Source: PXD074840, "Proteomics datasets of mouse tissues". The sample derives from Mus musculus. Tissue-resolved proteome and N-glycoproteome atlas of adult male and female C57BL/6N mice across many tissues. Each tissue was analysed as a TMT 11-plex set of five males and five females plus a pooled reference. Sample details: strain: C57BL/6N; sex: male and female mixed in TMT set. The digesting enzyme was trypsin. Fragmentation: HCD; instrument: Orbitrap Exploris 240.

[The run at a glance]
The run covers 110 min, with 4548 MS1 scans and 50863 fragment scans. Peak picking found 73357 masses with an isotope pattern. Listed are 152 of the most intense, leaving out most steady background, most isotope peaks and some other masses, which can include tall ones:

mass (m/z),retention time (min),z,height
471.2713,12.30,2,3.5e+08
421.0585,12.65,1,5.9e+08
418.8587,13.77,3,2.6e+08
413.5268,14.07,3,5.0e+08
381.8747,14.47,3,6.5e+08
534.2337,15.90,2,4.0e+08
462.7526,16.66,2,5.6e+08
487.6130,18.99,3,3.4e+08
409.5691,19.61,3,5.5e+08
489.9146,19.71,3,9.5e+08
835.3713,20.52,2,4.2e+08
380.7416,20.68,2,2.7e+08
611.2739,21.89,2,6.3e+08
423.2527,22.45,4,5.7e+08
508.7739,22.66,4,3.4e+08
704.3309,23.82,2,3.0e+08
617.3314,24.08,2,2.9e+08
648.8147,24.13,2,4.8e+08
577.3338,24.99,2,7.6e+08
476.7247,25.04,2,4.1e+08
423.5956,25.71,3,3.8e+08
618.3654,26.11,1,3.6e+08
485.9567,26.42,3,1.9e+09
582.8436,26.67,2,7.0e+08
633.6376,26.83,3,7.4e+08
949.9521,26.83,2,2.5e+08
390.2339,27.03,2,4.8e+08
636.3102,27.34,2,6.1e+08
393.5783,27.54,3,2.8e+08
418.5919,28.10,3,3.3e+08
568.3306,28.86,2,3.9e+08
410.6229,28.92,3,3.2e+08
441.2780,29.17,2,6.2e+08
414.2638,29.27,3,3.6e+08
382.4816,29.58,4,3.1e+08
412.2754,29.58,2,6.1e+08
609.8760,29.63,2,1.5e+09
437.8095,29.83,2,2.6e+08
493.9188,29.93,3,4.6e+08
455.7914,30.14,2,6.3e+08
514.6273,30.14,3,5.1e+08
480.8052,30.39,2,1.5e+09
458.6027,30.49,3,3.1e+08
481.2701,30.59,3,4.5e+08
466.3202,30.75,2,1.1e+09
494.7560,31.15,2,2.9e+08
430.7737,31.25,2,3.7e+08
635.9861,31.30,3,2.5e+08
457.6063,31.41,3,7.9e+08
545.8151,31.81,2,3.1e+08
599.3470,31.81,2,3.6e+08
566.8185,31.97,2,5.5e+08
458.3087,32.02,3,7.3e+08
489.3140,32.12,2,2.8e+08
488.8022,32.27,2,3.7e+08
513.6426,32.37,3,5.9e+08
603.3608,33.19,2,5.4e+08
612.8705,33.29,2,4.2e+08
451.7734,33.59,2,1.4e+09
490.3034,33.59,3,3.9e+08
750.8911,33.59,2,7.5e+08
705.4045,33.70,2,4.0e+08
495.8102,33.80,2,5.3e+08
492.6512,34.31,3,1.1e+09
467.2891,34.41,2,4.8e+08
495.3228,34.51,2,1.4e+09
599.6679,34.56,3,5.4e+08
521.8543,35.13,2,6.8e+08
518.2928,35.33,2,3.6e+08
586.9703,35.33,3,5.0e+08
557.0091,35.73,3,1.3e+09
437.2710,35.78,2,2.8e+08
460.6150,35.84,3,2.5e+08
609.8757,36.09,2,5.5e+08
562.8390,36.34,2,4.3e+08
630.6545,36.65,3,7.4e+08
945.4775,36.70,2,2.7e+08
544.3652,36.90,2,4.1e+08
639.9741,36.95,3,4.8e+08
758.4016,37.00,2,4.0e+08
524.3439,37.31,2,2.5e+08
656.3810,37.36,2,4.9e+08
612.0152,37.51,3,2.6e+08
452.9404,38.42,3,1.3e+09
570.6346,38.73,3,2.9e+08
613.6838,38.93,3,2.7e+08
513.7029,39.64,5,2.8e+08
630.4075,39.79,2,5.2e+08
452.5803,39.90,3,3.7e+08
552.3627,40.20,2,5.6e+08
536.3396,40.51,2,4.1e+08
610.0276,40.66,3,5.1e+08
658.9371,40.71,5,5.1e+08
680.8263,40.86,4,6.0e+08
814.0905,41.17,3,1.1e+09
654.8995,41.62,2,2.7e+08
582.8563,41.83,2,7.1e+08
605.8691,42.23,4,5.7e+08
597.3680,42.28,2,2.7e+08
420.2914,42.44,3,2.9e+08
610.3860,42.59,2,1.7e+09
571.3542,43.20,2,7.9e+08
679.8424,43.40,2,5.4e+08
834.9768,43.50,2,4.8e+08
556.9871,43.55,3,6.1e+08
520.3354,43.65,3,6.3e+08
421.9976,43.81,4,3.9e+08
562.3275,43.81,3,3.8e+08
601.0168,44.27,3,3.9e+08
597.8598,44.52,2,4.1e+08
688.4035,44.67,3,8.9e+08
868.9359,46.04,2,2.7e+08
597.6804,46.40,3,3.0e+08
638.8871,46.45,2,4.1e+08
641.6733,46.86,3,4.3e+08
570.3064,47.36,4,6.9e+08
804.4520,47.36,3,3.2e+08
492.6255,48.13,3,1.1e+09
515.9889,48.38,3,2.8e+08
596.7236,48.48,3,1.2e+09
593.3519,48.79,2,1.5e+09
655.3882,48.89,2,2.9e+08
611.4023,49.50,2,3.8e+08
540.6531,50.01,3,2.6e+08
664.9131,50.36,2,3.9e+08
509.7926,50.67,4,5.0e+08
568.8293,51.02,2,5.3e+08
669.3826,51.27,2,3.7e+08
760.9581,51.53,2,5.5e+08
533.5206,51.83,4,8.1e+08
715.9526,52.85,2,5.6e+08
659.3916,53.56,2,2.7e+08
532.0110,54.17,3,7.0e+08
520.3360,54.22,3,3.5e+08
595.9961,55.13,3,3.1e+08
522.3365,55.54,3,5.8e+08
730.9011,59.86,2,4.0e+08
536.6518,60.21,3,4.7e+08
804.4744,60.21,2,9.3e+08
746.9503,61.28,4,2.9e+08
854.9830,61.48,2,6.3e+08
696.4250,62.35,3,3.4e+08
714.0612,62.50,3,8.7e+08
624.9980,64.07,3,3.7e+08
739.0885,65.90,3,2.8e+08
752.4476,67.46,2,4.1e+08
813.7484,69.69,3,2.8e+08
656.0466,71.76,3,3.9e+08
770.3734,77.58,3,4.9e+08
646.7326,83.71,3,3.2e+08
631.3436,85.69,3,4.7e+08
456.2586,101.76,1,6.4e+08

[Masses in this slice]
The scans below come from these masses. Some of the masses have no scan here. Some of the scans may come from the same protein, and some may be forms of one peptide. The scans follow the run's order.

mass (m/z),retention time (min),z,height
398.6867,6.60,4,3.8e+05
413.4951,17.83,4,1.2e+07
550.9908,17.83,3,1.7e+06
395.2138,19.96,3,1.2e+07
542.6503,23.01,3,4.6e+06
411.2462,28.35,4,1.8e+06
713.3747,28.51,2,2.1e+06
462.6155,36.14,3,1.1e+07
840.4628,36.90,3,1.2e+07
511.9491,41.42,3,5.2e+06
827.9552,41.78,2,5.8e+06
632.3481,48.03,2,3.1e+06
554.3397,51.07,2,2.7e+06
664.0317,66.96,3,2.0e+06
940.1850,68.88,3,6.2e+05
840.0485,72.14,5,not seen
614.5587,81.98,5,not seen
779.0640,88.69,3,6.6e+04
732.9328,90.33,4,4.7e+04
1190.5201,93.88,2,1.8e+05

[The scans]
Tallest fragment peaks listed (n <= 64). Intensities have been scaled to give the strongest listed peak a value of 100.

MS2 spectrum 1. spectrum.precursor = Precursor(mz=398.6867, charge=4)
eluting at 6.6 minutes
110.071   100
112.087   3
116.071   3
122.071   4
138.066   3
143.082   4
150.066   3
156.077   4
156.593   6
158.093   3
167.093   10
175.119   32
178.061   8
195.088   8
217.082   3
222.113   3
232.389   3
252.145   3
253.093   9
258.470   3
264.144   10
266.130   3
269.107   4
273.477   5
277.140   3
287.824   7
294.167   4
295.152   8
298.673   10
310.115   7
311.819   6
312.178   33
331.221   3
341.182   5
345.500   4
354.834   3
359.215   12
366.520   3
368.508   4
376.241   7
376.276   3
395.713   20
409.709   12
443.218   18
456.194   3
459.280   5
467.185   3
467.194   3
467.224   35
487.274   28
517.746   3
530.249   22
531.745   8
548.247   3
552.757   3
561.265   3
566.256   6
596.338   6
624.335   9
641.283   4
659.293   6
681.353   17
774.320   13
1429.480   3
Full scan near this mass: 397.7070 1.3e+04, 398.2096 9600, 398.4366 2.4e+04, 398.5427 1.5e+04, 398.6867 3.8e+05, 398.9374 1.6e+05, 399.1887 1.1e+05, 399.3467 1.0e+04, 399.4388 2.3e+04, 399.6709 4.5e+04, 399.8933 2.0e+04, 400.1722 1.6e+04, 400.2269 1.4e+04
Putative peptide: [TMT6plex]-EQHGHDESMHR (confident)
Source protein: Probable D-lactate dehydrogenase, mitochondrial (Ldhd, Q7TNG8)
Peaks accounted for: 110.071: imm. H, 112.087: imm. R-NH3, 156.593: y2++, 158.093: y1-NH3, 167.093: HG-CO internal, 175.119: y1, 195.088: HG internal, 217.082: ES internal, 222.113: y3++, 253.093: HD internal, 269.107: MH internal, 273.477: b5+++, 294.167: y2-H2O, 295.152: y2-NH3, 310.115: GHD internal, 311.819: b6+++, 312.178: y2, 331.221: a1, 341.182: b4++, 354.834: b7+++, 359.215: b1, 409.709: b5++, 443.218: y3, 456.194: y7++, 459.280: a2, 467.224: b6++, 487.274: b2, 530.249: y4, 531.745: b7++, 566.256: b8-H2O++, 596.338: a3, 624.335: b3, 641.283: y5-H2O, 659.293: y5, 681.353: b4, 774.320: y6

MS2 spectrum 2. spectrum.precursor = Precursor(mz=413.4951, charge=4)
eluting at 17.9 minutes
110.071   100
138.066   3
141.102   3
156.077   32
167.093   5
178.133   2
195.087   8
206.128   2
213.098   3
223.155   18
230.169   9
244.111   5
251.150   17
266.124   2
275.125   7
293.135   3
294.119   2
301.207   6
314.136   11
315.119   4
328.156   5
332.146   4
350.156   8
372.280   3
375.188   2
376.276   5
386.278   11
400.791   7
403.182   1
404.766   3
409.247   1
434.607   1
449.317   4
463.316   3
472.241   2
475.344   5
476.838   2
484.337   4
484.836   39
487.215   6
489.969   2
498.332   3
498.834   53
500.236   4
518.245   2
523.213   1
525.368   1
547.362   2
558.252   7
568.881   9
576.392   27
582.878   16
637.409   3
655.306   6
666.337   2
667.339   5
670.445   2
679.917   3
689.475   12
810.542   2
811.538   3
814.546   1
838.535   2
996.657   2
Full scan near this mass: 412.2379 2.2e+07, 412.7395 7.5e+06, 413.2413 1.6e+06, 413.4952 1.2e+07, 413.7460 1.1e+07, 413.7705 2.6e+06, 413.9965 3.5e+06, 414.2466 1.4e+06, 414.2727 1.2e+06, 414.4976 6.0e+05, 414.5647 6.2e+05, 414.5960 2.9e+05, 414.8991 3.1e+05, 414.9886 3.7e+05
Putative peptide: [TMT6plex]-ALK[TMT6plex]GPAPAHGHH (confident)
Source protein: ATP synthase F(0) complex subunit j, mitochondrial (Atp5mj, P56379)
Peaks accounted for: 110.071: imm. H, 138.066: y1-H2O, 156.077: y1, 167.093: HG-CO internal, 195.087: HG internal, 230.169: cleaved tag, 244.111: y4++, 266.124: AHG internal, 275.125: y2-H2O, 293.135: y2, 301.207: b1, 328.156: y6++, 332.146: y3-H2O, 350.156: y3, 386.278: b3++, 403.182: AHGH internal, 434.607: b9+++, 463.316: b5++, 487.215: y4, 498.834: b6++, 500.236: PAHGH internal, 547.362: b7++, 558.252: y5, 582.878: b8++, 655.306: y6, 679.917: b10++, 811.538: b4-NH3, 996.657: b6

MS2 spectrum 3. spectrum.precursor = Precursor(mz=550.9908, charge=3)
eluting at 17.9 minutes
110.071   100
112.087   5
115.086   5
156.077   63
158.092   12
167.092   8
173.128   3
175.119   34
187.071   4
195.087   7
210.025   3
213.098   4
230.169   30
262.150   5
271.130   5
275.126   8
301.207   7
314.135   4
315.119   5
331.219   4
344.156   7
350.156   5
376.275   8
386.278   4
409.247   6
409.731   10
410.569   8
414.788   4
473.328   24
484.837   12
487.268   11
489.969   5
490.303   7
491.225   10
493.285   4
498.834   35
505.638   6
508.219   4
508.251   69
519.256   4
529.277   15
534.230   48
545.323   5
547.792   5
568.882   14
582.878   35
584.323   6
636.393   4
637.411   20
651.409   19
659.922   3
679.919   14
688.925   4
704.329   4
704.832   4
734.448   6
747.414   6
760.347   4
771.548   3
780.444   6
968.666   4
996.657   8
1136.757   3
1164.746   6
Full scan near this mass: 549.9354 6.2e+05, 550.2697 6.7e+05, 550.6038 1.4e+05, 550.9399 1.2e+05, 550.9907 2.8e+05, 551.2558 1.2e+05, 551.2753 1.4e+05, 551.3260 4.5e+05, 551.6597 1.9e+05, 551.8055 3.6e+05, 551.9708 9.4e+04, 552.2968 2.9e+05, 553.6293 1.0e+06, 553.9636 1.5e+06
Same neutral mass as scan 2, in a different charge state and at about the same time. Shared peaks include that scan's b1, b3++, b6, b6++, b8++, b10++, y1 and y3.
Putative peptide: [TMT6plex]-ALK[TMT6plex]GPAPAHGHH (confident)
Source protein: ATP synthase F(0) complex subunit j, mitochondrial (Atp5mj, P56379)
Peaks accounted for: 110.071: imm. H, 156.077: y1, 230.169: cleaved tag, 275.126: y2-H2O, 301.207: b1, 350.156: y3, 386.278: b3++, 414.788: b4++, 498.834: b6++, 582.878: b8++, 651.409: b9++, 679.919: b10++, 771.548: b3, 968.666: a6, 996.657: b6, 1136.757: a8, 1164.746: b8

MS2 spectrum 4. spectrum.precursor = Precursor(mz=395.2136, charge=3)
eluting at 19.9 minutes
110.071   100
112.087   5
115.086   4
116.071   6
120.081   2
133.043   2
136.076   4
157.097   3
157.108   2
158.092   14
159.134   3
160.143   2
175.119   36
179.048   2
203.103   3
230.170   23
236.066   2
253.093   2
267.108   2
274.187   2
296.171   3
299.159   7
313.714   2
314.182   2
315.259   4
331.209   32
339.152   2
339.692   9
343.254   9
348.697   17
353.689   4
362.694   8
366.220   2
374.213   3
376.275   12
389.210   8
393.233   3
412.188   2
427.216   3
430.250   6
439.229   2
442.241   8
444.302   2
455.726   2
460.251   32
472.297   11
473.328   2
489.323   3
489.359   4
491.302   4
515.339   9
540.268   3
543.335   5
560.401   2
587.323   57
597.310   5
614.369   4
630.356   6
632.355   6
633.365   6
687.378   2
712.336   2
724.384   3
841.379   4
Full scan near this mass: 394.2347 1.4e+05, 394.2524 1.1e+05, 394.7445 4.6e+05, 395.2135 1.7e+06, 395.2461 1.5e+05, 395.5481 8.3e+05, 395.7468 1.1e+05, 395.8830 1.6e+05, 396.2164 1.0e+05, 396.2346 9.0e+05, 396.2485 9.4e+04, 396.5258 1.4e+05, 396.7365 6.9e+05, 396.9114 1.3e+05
Putative peptide: [TMT6plex]-ETHPDSLR (tentative)
Source protein: Nucleoside diphosphate kinase homolog 5 (Nme5, Q99MH5), if the peptide is right
Peaks accounted for: 110.071: imm. H, 112.087: imm. R-NH3, 157.108: y1-H2O, 158.092: y1-NH3, 175.119: y1, 230.170: cleaved tag, 299.159: b3++, 353.689: y6-H2O++, 362.694: y6++, 389.210: parent-H2O+++, 587.323: y5, 597.310: b3, 724.384: y6

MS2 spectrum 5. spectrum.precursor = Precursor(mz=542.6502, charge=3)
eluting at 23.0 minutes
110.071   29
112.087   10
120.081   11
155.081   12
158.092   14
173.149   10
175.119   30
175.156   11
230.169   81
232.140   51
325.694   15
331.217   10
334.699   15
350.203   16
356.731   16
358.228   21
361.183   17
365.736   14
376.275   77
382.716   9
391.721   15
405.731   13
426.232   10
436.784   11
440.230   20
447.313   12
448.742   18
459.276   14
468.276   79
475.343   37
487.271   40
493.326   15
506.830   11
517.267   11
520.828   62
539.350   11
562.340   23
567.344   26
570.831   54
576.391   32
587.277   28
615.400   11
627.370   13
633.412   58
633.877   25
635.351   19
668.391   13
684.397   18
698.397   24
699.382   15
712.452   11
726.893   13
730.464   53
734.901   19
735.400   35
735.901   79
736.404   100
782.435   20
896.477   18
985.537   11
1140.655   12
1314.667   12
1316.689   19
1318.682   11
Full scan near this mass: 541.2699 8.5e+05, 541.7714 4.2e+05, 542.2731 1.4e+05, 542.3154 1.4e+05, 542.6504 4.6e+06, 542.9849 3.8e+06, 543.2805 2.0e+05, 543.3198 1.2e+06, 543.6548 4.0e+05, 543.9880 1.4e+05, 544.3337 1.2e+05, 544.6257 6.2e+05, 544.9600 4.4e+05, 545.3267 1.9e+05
Putative peptide: [TMT6plex]-THVTNNPGTVK[TMT6plex] (confident)
Source protein: PDZ and LIM domain 5 (Pdlim5, Q9CRA2)
Peaks accounted for: 110.071: imm. H, 155.081: PG internal, 230.169: cleaved tag, 325.694: b4-H2O++, 331.217: b1, 334.699: b4++, 356.731: y5-H2O++, 365.736: y5++, 376.275: y1, 382.716: b5-H2O++, 391.721: b5++, 440.230: b6-NH3++, 448.742: b6++, 468.276: b2, 475.343: y2, 517.267: b8-NH3++, 539.350: a3, 567.344: b3, 570.831: y9-H2O++, 576.391: y3, 615.400: y4-H2O, 633.412: y4, 668.391: b4, 712.452: y5-H2O, 730.464: y5, 782.435: b5, 896.477: b6, 1140.655: y9-H2O

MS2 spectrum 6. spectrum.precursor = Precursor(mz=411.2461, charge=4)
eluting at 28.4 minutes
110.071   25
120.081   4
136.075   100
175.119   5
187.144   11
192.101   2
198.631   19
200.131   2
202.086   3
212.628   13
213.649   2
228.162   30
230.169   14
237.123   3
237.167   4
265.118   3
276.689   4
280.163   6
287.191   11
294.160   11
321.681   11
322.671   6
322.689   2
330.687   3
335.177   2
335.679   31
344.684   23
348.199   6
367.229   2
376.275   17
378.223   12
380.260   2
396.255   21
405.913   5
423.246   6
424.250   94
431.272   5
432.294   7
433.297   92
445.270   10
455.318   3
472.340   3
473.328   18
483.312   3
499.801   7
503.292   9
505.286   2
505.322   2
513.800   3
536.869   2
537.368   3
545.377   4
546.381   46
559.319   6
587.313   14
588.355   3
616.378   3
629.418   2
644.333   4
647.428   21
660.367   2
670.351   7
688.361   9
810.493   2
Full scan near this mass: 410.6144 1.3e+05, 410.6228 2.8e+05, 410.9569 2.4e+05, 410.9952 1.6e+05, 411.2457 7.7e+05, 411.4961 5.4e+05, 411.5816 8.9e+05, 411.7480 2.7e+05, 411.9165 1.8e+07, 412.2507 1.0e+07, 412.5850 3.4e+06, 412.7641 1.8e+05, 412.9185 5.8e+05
Putative peptide: [TMT6plex]-K[TMT6plex]MGNHLTNLR (fairly confident)
Source protein: Ferritin light chain 1 (Ftl1, P29391)
Peaks accounted for: 110.071: imm. H, 175.119: y1, 230.169: cleaved tag, 445.270: b4++, 503.292: y4, 505.286: b5-NH3++, 513.800: b5++, 616.378: y5
Apparently also in the isolation window: [TMT6plex]-GHYTIGK[TMT6plex] [z=3] - 376.275: y1, 424.250: b2, 433.297: y2, 546.381: y3, 587.313: b3, 647.428: y4, 688.361: b4, 810.493: y5

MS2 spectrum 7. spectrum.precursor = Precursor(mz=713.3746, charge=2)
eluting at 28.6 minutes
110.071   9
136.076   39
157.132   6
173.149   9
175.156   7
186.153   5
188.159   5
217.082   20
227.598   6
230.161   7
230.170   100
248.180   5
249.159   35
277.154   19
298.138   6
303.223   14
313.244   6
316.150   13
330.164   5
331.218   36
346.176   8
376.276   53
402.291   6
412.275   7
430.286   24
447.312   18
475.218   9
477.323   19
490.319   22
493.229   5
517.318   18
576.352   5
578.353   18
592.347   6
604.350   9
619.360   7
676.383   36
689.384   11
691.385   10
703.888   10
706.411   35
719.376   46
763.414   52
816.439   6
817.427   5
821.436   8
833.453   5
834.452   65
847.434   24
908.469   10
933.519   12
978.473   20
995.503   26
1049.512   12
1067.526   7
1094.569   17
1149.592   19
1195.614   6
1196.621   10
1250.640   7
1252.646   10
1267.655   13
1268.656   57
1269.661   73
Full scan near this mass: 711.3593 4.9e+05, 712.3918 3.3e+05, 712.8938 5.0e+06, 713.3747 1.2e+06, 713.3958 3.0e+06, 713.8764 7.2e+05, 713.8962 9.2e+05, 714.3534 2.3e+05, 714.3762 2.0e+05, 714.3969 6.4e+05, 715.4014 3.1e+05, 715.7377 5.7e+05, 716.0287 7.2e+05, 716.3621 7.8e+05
Putative peptide: YLSEVASGENK[TMT6plex] (confident)
Source protein: 14-3-3 protein beta/alpha (Ywhab, Q9CQV8)
Peaks accounted for: 136.076: imm. Y, 230.170: cleaved tag, 249.159: a2, 277.154: b2, 298.138: SEV-H2O internal, 316.150: SEV internal, 330.164: LSE internal, 346.176: b3-H2O, 376.276: y1, 475.218: b4-H2O, 490.319: y2, 493.229: b4, 619.360: y3, 676.383: y4, 763.414: y5, 816.439: y6-H2O, 817.427: y6-NH3, 834.452: y6, 933.519: y7, 1149.592: y9

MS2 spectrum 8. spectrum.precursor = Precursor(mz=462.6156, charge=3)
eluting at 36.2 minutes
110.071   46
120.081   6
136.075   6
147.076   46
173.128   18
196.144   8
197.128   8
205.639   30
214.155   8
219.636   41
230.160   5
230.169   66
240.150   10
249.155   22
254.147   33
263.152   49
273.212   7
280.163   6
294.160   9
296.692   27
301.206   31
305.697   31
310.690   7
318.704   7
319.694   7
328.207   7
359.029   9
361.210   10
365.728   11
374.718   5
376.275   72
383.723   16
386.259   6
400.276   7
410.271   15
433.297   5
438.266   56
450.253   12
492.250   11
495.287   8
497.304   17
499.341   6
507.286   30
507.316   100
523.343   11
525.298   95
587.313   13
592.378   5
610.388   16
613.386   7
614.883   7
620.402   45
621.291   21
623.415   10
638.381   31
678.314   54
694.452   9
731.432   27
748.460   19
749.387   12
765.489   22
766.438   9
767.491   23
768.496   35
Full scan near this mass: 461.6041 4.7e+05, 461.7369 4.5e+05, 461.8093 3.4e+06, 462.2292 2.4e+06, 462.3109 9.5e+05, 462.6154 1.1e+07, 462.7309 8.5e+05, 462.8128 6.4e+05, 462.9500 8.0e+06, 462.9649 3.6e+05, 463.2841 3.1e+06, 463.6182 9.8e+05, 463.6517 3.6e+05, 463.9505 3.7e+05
Putative peptide: [TMT6plex]-AHSIQIMK[TMT6plex] (confident)
Source protein: Large ribosomal subunit protein eL20 (Rpl18a, P62717)
Peaks accounted for: 110.071: imm. H, 219.636: b2++, 230.169: cleaved tag, 254.147: b3-H2O++, 263.152: b3++, 273.212: a1, 301.206: b1, 310.690: b4-H2O++, 319.694: b4++, 374.718: b5-H2O++, 376.275: y1, 383.723: b5++, 410.271: a2, 438.266: b2, 497.304: a3, 507.286: b3-H2O, 507.316: y2, 525.298: b3, 610.388: a4, 620.402: y3, 638.381: b4, 731.432: y4-NH3, 748.460: y4, 766.438: b5

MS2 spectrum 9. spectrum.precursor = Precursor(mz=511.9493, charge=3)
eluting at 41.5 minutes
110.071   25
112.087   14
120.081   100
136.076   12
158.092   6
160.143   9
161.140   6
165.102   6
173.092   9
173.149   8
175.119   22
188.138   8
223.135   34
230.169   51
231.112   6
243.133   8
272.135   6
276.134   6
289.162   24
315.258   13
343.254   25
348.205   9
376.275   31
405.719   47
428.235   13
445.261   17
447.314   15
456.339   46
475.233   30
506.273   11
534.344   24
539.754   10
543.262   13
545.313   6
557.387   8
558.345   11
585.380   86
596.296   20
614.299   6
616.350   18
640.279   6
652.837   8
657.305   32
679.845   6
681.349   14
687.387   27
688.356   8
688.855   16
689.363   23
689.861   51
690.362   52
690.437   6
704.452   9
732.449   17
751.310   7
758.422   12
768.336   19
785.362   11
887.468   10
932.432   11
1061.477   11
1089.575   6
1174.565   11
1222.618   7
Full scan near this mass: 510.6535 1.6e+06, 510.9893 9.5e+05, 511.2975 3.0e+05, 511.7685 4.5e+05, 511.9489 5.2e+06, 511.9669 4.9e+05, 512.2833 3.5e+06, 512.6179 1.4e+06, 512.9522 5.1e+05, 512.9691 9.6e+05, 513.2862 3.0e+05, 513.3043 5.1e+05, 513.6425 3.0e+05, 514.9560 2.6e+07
Putative peptide: [TMT6plex]-LLEFQNDRGGR (confident)
Source protein: Ferritin light chain 1 (Ftl1, P29391)
Peaks accounted for: 112.087: imm. R-NH3, 120.081: imm. F, 158.092: y1-NH3, 175.119: y1, 223.135: y4++, 230.169: cleaved tag, 243.133: LE internal, 272.135: y3-NH3, 276.134: FQ internal, 289.162: y3, 315.258: a1, 343.254: b1, 428.235: y4-NH3, 445.261: y4, 456.339: b2, 475.233: y8++, 506.273: parent-NH3+++, 539.754: y9++, 543.262: y5-NH3, 557.387: a3, 585.380: b3, 596.296: y10++, 657.305: y6-NH3, 704.452: a4, 732.449: b4, 785.362: y7-NH3, 932.432: y8-NH3, 1061.477: y9-NH3, 1089.575: b7, 1174.565: y10-NH3

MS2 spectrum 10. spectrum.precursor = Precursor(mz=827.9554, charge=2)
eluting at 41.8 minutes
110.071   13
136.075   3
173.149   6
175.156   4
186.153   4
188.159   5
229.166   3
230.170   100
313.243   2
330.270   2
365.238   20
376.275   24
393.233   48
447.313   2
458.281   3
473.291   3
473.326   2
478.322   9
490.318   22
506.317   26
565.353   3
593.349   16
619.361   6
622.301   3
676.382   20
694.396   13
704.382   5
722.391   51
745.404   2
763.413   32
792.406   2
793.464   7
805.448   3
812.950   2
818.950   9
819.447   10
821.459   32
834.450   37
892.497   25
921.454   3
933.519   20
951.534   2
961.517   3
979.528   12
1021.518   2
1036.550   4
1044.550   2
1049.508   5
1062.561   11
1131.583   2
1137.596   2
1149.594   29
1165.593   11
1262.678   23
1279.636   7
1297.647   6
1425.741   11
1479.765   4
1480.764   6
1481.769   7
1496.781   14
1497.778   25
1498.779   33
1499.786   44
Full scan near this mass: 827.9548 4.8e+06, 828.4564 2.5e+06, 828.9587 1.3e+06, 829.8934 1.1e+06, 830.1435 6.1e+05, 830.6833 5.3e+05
Against scan 7, this peptide measures about 229.16 Da heavier. The peaks in common include that scan's y1, y2, y3, y4, y5, y6, y7 and y9. Shifted by that mass: scan 7's b2 to 506.317, b4 to 722.391.
Putative peptide: [TMT6plex]-YLSEVASGENK[TMT6plex] (confident)
Source protein: 14-3-3 protein beta/alpha (Ywhab, Q9CQV8)
Peaks accounted for: 136.075: imm. Y, 230.170: cleaved tag, 365.238: a1, 376.275: y1, 393.233: b1, 473.291: y2-NH3, 478.322: a2, 490.318: y2, 506.317: b2, 565.353: a3, 593.349: b3, 619.361: y3, 676.382: y4, 694.396: a4, 704.382: b4-H2O, 722.391: b4, 745.404: y5-H2O, 763.413: y5, 793.464: a5, 818.950: parent-H2O++, 819.447: parent-NH3++, 821.459: b5, 834.450: y6, 892.497: b6, 933.519: y7, 951.534: a7, 961.517: b7-H2O, 979.528: b7, 1036.550: b8, 1044.550: y8-H2O, 1062.561: y8, 1131.583: y9-H2O, 1137.596: a9, 1149.594: y9, 1165.593: b9, 1262.678: y10, 1279.636: b10

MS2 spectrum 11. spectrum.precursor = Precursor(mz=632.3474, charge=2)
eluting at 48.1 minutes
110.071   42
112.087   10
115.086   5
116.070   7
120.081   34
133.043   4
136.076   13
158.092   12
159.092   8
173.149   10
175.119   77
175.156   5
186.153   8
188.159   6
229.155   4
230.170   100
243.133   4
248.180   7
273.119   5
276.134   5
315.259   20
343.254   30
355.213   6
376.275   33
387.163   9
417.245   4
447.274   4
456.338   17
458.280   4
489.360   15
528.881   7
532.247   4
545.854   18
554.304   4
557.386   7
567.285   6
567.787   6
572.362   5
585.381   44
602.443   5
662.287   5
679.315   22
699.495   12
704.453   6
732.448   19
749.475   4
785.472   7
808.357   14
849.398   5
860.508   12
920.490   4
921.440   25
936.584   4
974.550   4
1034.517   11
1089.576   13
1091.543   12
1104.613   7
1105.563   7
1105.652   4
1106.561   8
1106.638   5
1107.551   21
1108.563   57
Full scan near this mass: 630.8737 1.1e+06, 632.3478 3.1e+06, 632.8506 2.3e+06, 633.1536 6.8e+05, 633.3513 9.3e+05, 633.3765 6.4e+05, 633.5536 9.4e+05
Compared with scan 9, the neutral mass is about 270.15 Da lighter. The peaks in common include scan 9's b1, b2, b3, b4, b7 and y1.
Putative peptide: [TMT6plex]-LLEFQNDR (confident)
Source protein: Ferritin light chain 1 (Ftl1, P29391)
Peaks accounted for: 112.087: imm. R-NH3, 120.081: imm. F, 158.092: y1-NH3, 175.119: y1, 230.170: cleaved tag, 243.133: LE internal, 273.119: y2-NH3, 276.134: FQ internal, 315.259: a1, 343.254: b1, 387.163: y3-NH3, 456.338: b2, 532.247: y4, 557.386: a3, 585.381: b3, 662.287: y5-NH3, 679.315: y5, 704.453: a4, 732.448: b4, 808.357: y6, 860.508: b5, 921.440: y7, 974.550: b6, 1089.576: b7

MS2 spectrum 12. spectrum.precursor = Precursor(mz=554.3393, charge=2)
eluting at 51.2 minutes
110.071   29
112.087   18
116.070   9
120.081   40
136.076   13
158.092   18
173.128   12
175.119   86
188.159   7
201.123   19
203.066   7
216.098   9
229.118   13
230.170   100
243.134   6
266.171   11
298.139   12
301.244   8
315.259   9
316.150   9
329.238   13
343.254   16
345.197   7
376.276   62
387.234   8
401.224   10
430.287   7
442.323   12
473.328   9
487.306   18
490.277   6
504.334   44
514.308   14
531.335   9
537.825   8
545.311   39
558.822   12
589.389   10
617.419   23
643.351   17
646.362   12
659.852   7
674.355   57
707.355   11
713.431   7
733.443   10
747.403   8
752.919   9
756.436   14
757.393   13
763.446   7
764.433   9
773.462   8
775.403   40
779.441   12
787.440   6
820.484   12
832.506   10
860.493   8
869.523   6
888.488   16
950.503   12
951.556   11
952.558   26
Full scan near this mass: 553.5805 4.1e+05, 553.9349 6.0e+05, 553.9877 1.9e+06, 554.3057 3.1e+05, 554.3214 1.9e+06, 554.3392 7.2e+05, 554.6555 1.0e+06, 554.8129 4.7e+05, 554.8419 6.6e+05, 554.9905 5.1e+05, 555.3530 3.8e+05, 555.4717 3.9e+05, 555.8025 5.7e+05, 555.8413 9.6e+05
Putative peptide: [TMT6plex]-VLFSGSLR (confident)
Source protein: Multidrug resistance-associated protein 1 (Abcc1, O35379) (or a close relative)
Peaks accounted for: 112.087: imm. R-NH3, 120.081: imm. F, 158.092: y1-NH3, 175.119: y1, 230.170: cleaved tag, 301.244: a1, 329.238: b1, 442.323: b2, 589.389: b3, 733.443: b5, 779.441: y7, 820.484: b6
Apparently also in the isolation window: [TMT6plex]-LSDETLLEISRR [z=3] - 430.287: b2, 531.335: y4, 545.311: b3, 674.355: b4, 773.462: y6, 775.403: b5, 888.488: b6

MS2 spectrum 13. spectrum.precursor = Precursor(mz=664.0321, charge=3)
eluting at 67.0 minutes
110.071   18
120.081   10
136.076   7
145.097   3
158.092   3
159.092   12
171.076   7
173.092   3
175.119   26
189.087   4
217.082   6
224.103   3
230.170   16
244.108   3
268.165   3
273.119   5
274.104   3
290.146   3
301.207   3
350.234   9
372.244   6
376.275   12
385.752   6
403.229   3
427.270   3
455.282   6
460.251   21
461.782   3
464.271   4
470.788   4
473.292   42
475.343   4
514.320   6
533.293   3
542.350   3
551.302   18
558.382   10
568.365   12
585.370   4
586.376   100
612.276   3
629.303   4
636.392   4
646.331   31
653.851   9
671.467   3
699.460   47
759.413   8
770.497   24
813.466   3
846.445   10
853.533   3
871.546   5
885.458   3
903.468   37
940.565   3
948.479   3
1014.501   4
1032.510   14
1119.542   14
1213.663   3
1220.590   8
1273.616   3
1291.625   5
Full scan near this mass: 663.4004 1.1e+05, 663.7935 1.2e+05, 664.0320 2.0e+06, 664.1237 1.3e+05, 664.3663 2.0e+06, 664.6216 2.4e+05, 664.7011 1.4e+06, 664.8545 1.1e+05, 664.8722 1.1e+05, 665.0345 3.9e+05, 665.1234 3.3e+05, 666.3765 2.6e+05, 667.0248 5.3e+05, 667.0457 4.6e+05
Putative peptide: [TMT6plex]-AATIIATSEGSLWGLDR (confident)
Source protein: cAMP-dependent protein kinase type II-alpha regulatory subunit (Prkar2a, P12367)
Peaks accounted for: 145.097: AT-CO internal, 158.092: y1-NH3, 159.092: imm. W, 171.076: TS-H2O internal, 173.092: AT internal, 175.119: y1, 189.087: TS internal, 217.082: SE internal, 230.170: cleaved tag, 244.108: WG internal, 273.119: y2-NH3, 274.104: SEG internal, 290.146: y2, 301.207: b1, 372.244: b2, 403.229: y3, 455.282: b3-H2O, 460.251: y4, 473.292: b3, 558.382: a4, 568.365: b4-H2O, 586.376: b4, 629.303: y5-NH3, 646.331: y5, 671.467: a5, 699.460: b5, 759.413: y6, 770.497: b6, 846.445: y7, 853.533: b7-H2O, 871.546: b7, 885.458: y8-H2O, 903.468: y8, 940.565: b8-H2O, 1014.501: y9-H2O, 1032.510: y9, 1119.542: y10, 1213.663: b11-H2O, 1220.590: y11, 1273.616: y12-H2O, 1291.625: y12

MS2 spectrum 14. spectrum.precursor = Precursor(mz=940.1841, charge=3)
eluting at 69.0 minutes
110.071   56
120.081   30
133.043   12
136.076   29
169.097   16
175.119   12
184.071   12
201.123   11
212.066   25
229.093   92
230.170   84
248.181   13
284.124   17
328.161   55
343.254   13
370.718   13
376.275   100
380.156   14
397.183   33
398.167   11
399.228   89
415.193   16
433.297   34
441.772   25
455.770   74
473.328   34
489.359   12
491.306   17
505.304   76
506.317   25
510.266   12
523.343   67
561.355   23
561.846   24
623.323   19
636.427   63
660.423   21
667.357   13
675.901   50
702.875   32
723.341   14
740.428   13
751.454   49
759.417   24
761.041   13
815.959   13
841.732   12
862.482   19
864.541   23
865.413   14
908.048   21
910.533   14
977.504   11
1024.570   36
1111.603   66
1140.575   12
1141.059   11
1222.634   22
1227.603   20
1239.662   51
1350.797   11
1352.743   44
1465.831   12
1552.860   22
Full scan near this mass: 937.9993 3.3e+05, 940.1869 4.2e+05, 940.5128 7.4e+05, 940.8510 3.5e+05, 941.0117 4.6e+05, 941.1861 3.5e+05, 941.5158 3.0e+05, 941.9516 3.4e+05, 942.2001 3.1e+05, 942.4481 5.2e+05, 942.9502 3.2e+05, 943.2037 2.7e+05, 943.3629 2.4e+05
Putative peptide: [TMT6plex]-IYPHGLVLLDLQSYDSDVQGK[TMT6plex] (confident)
Source protein: Spermine synthase (Sms, P97355)
Peaks accounted for: 110.071: imm. H, 136.076: imm. Y, 230.170: cleaved tag, 343.254: b1, 370.718: b4++, 376.275: y1, 399.228: b5++, 433.297: y2, 455.770: b6++, 505.304: b7++, 506.317: b2, 561.355: y3, 561.846: b8++, 660.423: y4, 675.901: b10++, 740.428: b4, 862.482: y6, 910.533: b6, 977.504: y7, 1140.575: y8, 1227.603: y9, 1350.797: b10

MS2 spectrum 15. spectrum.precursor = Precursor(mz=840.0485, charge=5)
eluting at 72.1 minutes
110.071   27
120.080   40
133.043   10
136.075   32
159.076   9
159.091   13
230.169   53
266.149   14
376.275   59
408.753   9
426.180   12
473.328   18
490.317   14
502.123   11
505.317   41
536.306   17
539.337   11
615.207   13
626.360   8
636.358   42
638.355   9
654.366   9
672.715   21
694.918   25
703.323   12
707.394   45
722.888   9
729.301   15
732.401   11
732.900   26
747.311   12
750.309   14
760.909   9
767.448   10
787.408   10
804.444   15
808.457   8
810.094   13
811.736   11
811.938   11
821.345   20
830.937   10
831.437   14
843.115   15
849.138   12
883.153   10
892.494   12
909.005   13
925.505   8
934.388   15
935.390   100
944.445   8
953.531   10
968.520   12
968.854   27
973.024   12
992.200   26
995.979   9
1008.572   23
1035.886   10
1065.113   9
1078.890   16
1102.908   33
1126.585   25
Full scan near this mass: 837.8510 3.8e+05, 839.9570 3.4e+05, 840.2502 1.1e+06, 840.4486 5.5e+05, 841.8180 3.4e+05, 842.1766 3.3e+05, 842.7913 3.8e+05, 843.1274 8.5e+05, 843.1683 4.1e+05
Putative peptide: [TMT6plex]-ALFQDVQK[TMT6plex]PSQDEWGK[TMT6plex]TQEAMEAALAMEK[TMT6plex] (fairly confident)
Source protein: Ferritin light chain 1 (Ftl1, P29391)
Peaks accounted for: 120.080: imm. F, 159.091: imm. W, 230.169: cleaved tag, 376.275: y1, 505.317: y2, 636.358: y3, 694.918: b8++, 707.394: y4, 804.444: b5, 849.138: b16+++, 925.505: b18+++, 968.520: b19+++, 968.854: b19+++ iso1, 973.024: b13++, 992.200: b20+++, 1035.886: b21+++, 1078.890: b22+++, 1126.585: y16++

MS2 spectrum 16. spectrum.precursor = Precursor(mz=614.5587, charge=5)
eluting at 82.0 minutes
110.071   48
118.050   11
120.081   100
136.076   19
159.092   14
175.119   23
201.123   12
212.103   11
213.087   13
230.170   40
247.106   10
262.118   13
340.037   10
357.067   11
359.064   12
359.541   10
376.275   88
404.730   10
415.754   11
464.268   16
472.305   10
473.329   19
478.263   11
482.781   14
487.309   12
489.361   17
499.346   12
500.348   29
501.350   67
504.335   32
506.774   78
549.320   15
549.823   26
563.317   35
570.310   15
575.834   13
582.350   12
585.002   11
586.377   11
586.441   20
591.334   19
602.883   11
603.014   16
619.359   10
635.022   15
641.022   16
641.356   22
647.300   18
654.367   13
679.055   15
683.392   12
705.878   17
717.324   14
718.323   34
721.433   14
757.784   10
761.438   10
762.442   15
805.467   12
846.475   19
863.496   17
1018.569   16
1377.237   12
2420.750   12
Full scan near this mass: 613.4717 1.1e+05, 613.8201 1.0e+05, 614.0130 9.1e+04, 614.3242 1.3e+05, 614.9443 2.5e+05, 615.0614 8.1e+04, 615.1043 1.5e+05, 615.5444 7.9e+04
Putative peptide: unidentified

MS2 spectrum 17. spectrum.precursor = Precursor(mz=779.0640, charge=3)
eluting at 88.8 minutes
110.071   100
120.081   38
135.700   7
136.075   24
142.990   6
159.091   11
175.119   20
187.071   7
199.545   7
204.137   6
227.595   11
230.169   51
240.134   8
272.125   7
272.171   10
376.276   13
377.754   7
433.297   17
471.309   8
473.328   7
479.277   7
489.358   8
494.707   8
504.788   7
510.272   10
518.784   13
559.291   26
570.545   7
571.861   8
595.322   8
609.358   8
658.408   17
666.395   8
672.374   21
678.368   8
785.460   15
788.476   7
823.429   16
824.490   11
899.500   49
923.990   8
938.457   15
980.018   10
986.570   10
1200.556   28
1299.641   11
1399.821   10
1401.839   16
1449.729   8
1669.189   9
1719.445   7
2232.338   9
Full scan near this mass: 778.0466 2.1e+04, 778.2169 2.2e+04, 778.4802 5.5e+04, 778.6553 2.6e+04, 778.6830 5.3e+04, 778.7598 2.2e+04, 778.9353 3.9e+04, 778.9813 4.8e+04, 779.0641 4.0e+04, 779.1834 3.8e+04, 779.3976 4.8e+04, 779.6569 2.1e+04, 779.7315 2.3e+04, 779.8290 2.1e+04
Putative peptide: [TMT6plex]-DVDILNHVFDDVESFVSR (confident)
Source protein: Epidermal growth factor receptor kinase substrate 8-like protein 1 (Eps8l1, Q8R5F8)
Peaks accounted for: 110.071: imm. H, 120.081: imm. F, 175.119: y1, 230.169: cleaved tag, 510.272: b7-NH3++, 518.784: b7++, 559.291: b3, 595.322: y5, 672.374: b4, 785.460: b5, 823.429: y7, 899.500: b6, 938.457: y8, 1200.556: y10

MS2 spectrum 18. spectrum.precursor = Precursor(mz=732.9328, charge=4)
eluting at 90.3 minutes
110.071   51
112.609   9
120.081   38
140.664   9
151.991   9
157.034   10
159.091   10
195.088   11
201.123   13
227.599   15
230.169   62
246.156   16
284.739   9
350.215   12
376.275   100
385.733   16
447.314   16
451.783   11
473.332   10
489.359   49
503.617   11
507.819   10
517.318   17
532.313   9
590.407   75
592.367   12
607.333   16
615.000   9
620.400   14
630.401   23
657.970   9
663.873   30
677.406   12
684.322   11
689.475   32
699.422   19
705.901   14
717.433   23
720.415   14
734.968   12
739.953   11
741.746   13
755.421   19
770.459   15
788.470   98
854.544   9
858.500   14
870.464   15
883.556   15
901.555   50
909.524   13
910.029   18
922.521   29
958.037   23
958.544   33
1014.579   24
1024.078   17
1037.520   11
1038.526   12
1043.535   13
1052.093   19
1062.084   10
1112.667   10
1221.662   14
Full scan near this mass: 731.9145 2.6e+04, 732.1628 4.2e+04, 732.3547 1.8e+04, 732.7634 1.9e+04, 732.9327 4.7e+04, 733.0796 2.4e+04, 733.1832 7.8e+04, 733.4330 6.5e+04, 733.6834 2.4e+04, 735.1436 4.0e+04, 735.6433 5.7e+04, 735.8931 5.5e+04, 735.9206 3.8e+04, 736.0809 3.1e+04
Putative peptide: [TMT6plex]-SSLLSALLAEMDK[TMT6plex]VEGHVTLK[TMT6plex] (confident)
Source protein: Multidrug resistance-associated protein 1 (Abcc1, O35379)
Peaks accounted for: 110.071: imm. H, 195.088: GH internal, 201.123: SL internal, 230.169: cleaved tag, 376.275: y1, 489.359: y2, 517.318: b3, 590.407: y3, 630.401: b4, 689.475: y4, 699.422: b5-H2O, 717.433: b5, 734.968: y9++, 770.459: b6-H2O, 788.470: b6, 883.556: y6, 901.555: b7, 909.524: b13++, 910.029: b13++ iso1, 922.521: y12++, 958.037: y13++, 958.544: y13++ iso1, 1014.579: y14++, 1052.093: b16++

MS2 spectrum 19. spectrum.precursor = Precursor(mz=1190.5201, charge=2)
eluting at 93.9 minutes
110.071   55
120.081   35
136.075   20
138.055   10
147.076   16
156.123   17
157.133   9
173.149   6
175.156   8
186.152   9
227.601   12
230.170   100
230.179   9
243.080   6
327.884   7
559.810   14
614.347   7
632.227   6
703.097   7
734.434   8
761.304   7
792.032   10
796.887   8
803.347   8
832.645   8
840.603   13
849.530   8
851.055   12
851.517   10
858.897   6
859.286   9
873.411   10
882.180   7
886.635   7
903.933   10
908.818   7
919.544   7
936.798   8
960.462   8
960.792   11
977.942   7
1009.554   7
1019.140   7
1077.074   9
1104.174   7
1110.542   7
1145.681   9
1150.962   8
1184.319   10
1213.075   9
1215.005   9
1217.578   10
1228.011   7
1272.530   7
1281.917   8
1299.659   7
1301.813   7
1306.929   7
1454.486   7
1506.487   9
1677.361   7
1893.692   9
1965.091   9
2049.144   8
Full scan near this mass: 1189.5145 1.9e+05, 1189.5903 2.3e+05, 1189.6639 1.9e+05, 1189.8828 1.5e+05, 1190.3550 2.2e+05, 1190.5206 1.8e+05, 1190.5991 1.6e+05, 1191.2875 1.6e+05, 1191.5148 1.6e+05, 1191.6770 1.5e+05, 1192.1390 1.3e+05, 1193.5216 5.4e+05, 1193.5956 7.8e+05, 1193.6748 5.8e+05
Putative peptide: unknown

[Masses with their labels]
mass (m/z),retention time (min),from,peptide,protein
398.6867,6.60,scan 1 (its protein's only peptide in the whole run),[TMT6plex]-EQHGHDESMHR,Ldhd (rests on one peptide)
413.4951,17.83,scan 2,[TMT6plex]-ALK[TMT6plex]GPAPAHGHH,Atp5mj
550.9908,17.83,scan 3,[TMT6plex]-ALK[TMT6plex]GPAPAHGHH,Atp5mj
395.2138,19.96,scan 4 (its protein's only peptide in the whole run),[TMT6plex]-ETHPDSLR (uncertain),"Nme5, if the peptide is right (rests on one peptide)"
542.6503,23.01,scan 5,[TMT6plex]-THVTNNPGTVK[TMT6plex],Pdlim5
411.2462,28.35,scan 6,[TMT6plex]-K[TMT6plex]MGNHLTNLR,Ftl1
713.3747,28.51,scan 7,YLSEVASGENK[TMT6plex],Ywhab
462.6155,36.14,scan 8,[TMT6plex]-AHSIQIMK[TMT6plex],Rpl18a
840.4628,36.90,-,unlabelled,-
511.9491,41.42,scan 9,[TMT6plex]-LLEFQNDRGGR,Ftl1
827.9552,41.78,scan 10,[TMT6plex]-YLSEVASGENK[TMT6plex],Ywhab
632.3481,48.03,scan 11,[TMT6plex]-LLEFQNDR,Ftl1
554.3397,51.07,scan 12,[TMT6plex]-VLFSGSLR,Abcc1 (or a close relative)
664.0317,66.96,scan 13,[TMT6plex]-AATIIATSEGSLWGLDR,Prkar2a
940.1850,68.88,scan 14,[TMT6plex]-IYPHGLVLLDLQSYDSDVQGK[TMT6plex],Sms
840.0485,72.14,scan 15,[TMT6plex]-ALFQDVQK[TMT6plex]PSQDEWGK[TMT6plex]TQEAMEAALAMEK[TMT6plex],Ftl1
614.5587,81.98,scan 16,unlabelled,-
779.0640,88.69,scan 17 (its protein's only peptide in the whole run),[TMT6plex]-DVDILNHVFDDVESFVSR,Eps8l1 (rests on one peptide)
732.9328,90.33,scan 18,[TMT6plex]-SSLLSALLAEMDK[TMT6plex]VEGHVTLK[TMT6plex],Abcc1
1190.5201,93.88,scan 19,unlabelled,-

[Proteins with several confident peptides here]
- Scans 6, 9, 11 and 15: 4 peptides of Ferritin light chain 1 (Ftl1, P29391). These scans cover residues 66-105 and 144-153 of its 183 residues.
- Scans 12 and 18: 2 peptides of Multidrug resistance-associated protein 1 (Abcc1, O35379). These scans cover residues 685-705 and 1375-1382 of its 1528 residues. 1 of the peptides could also come from a close relative.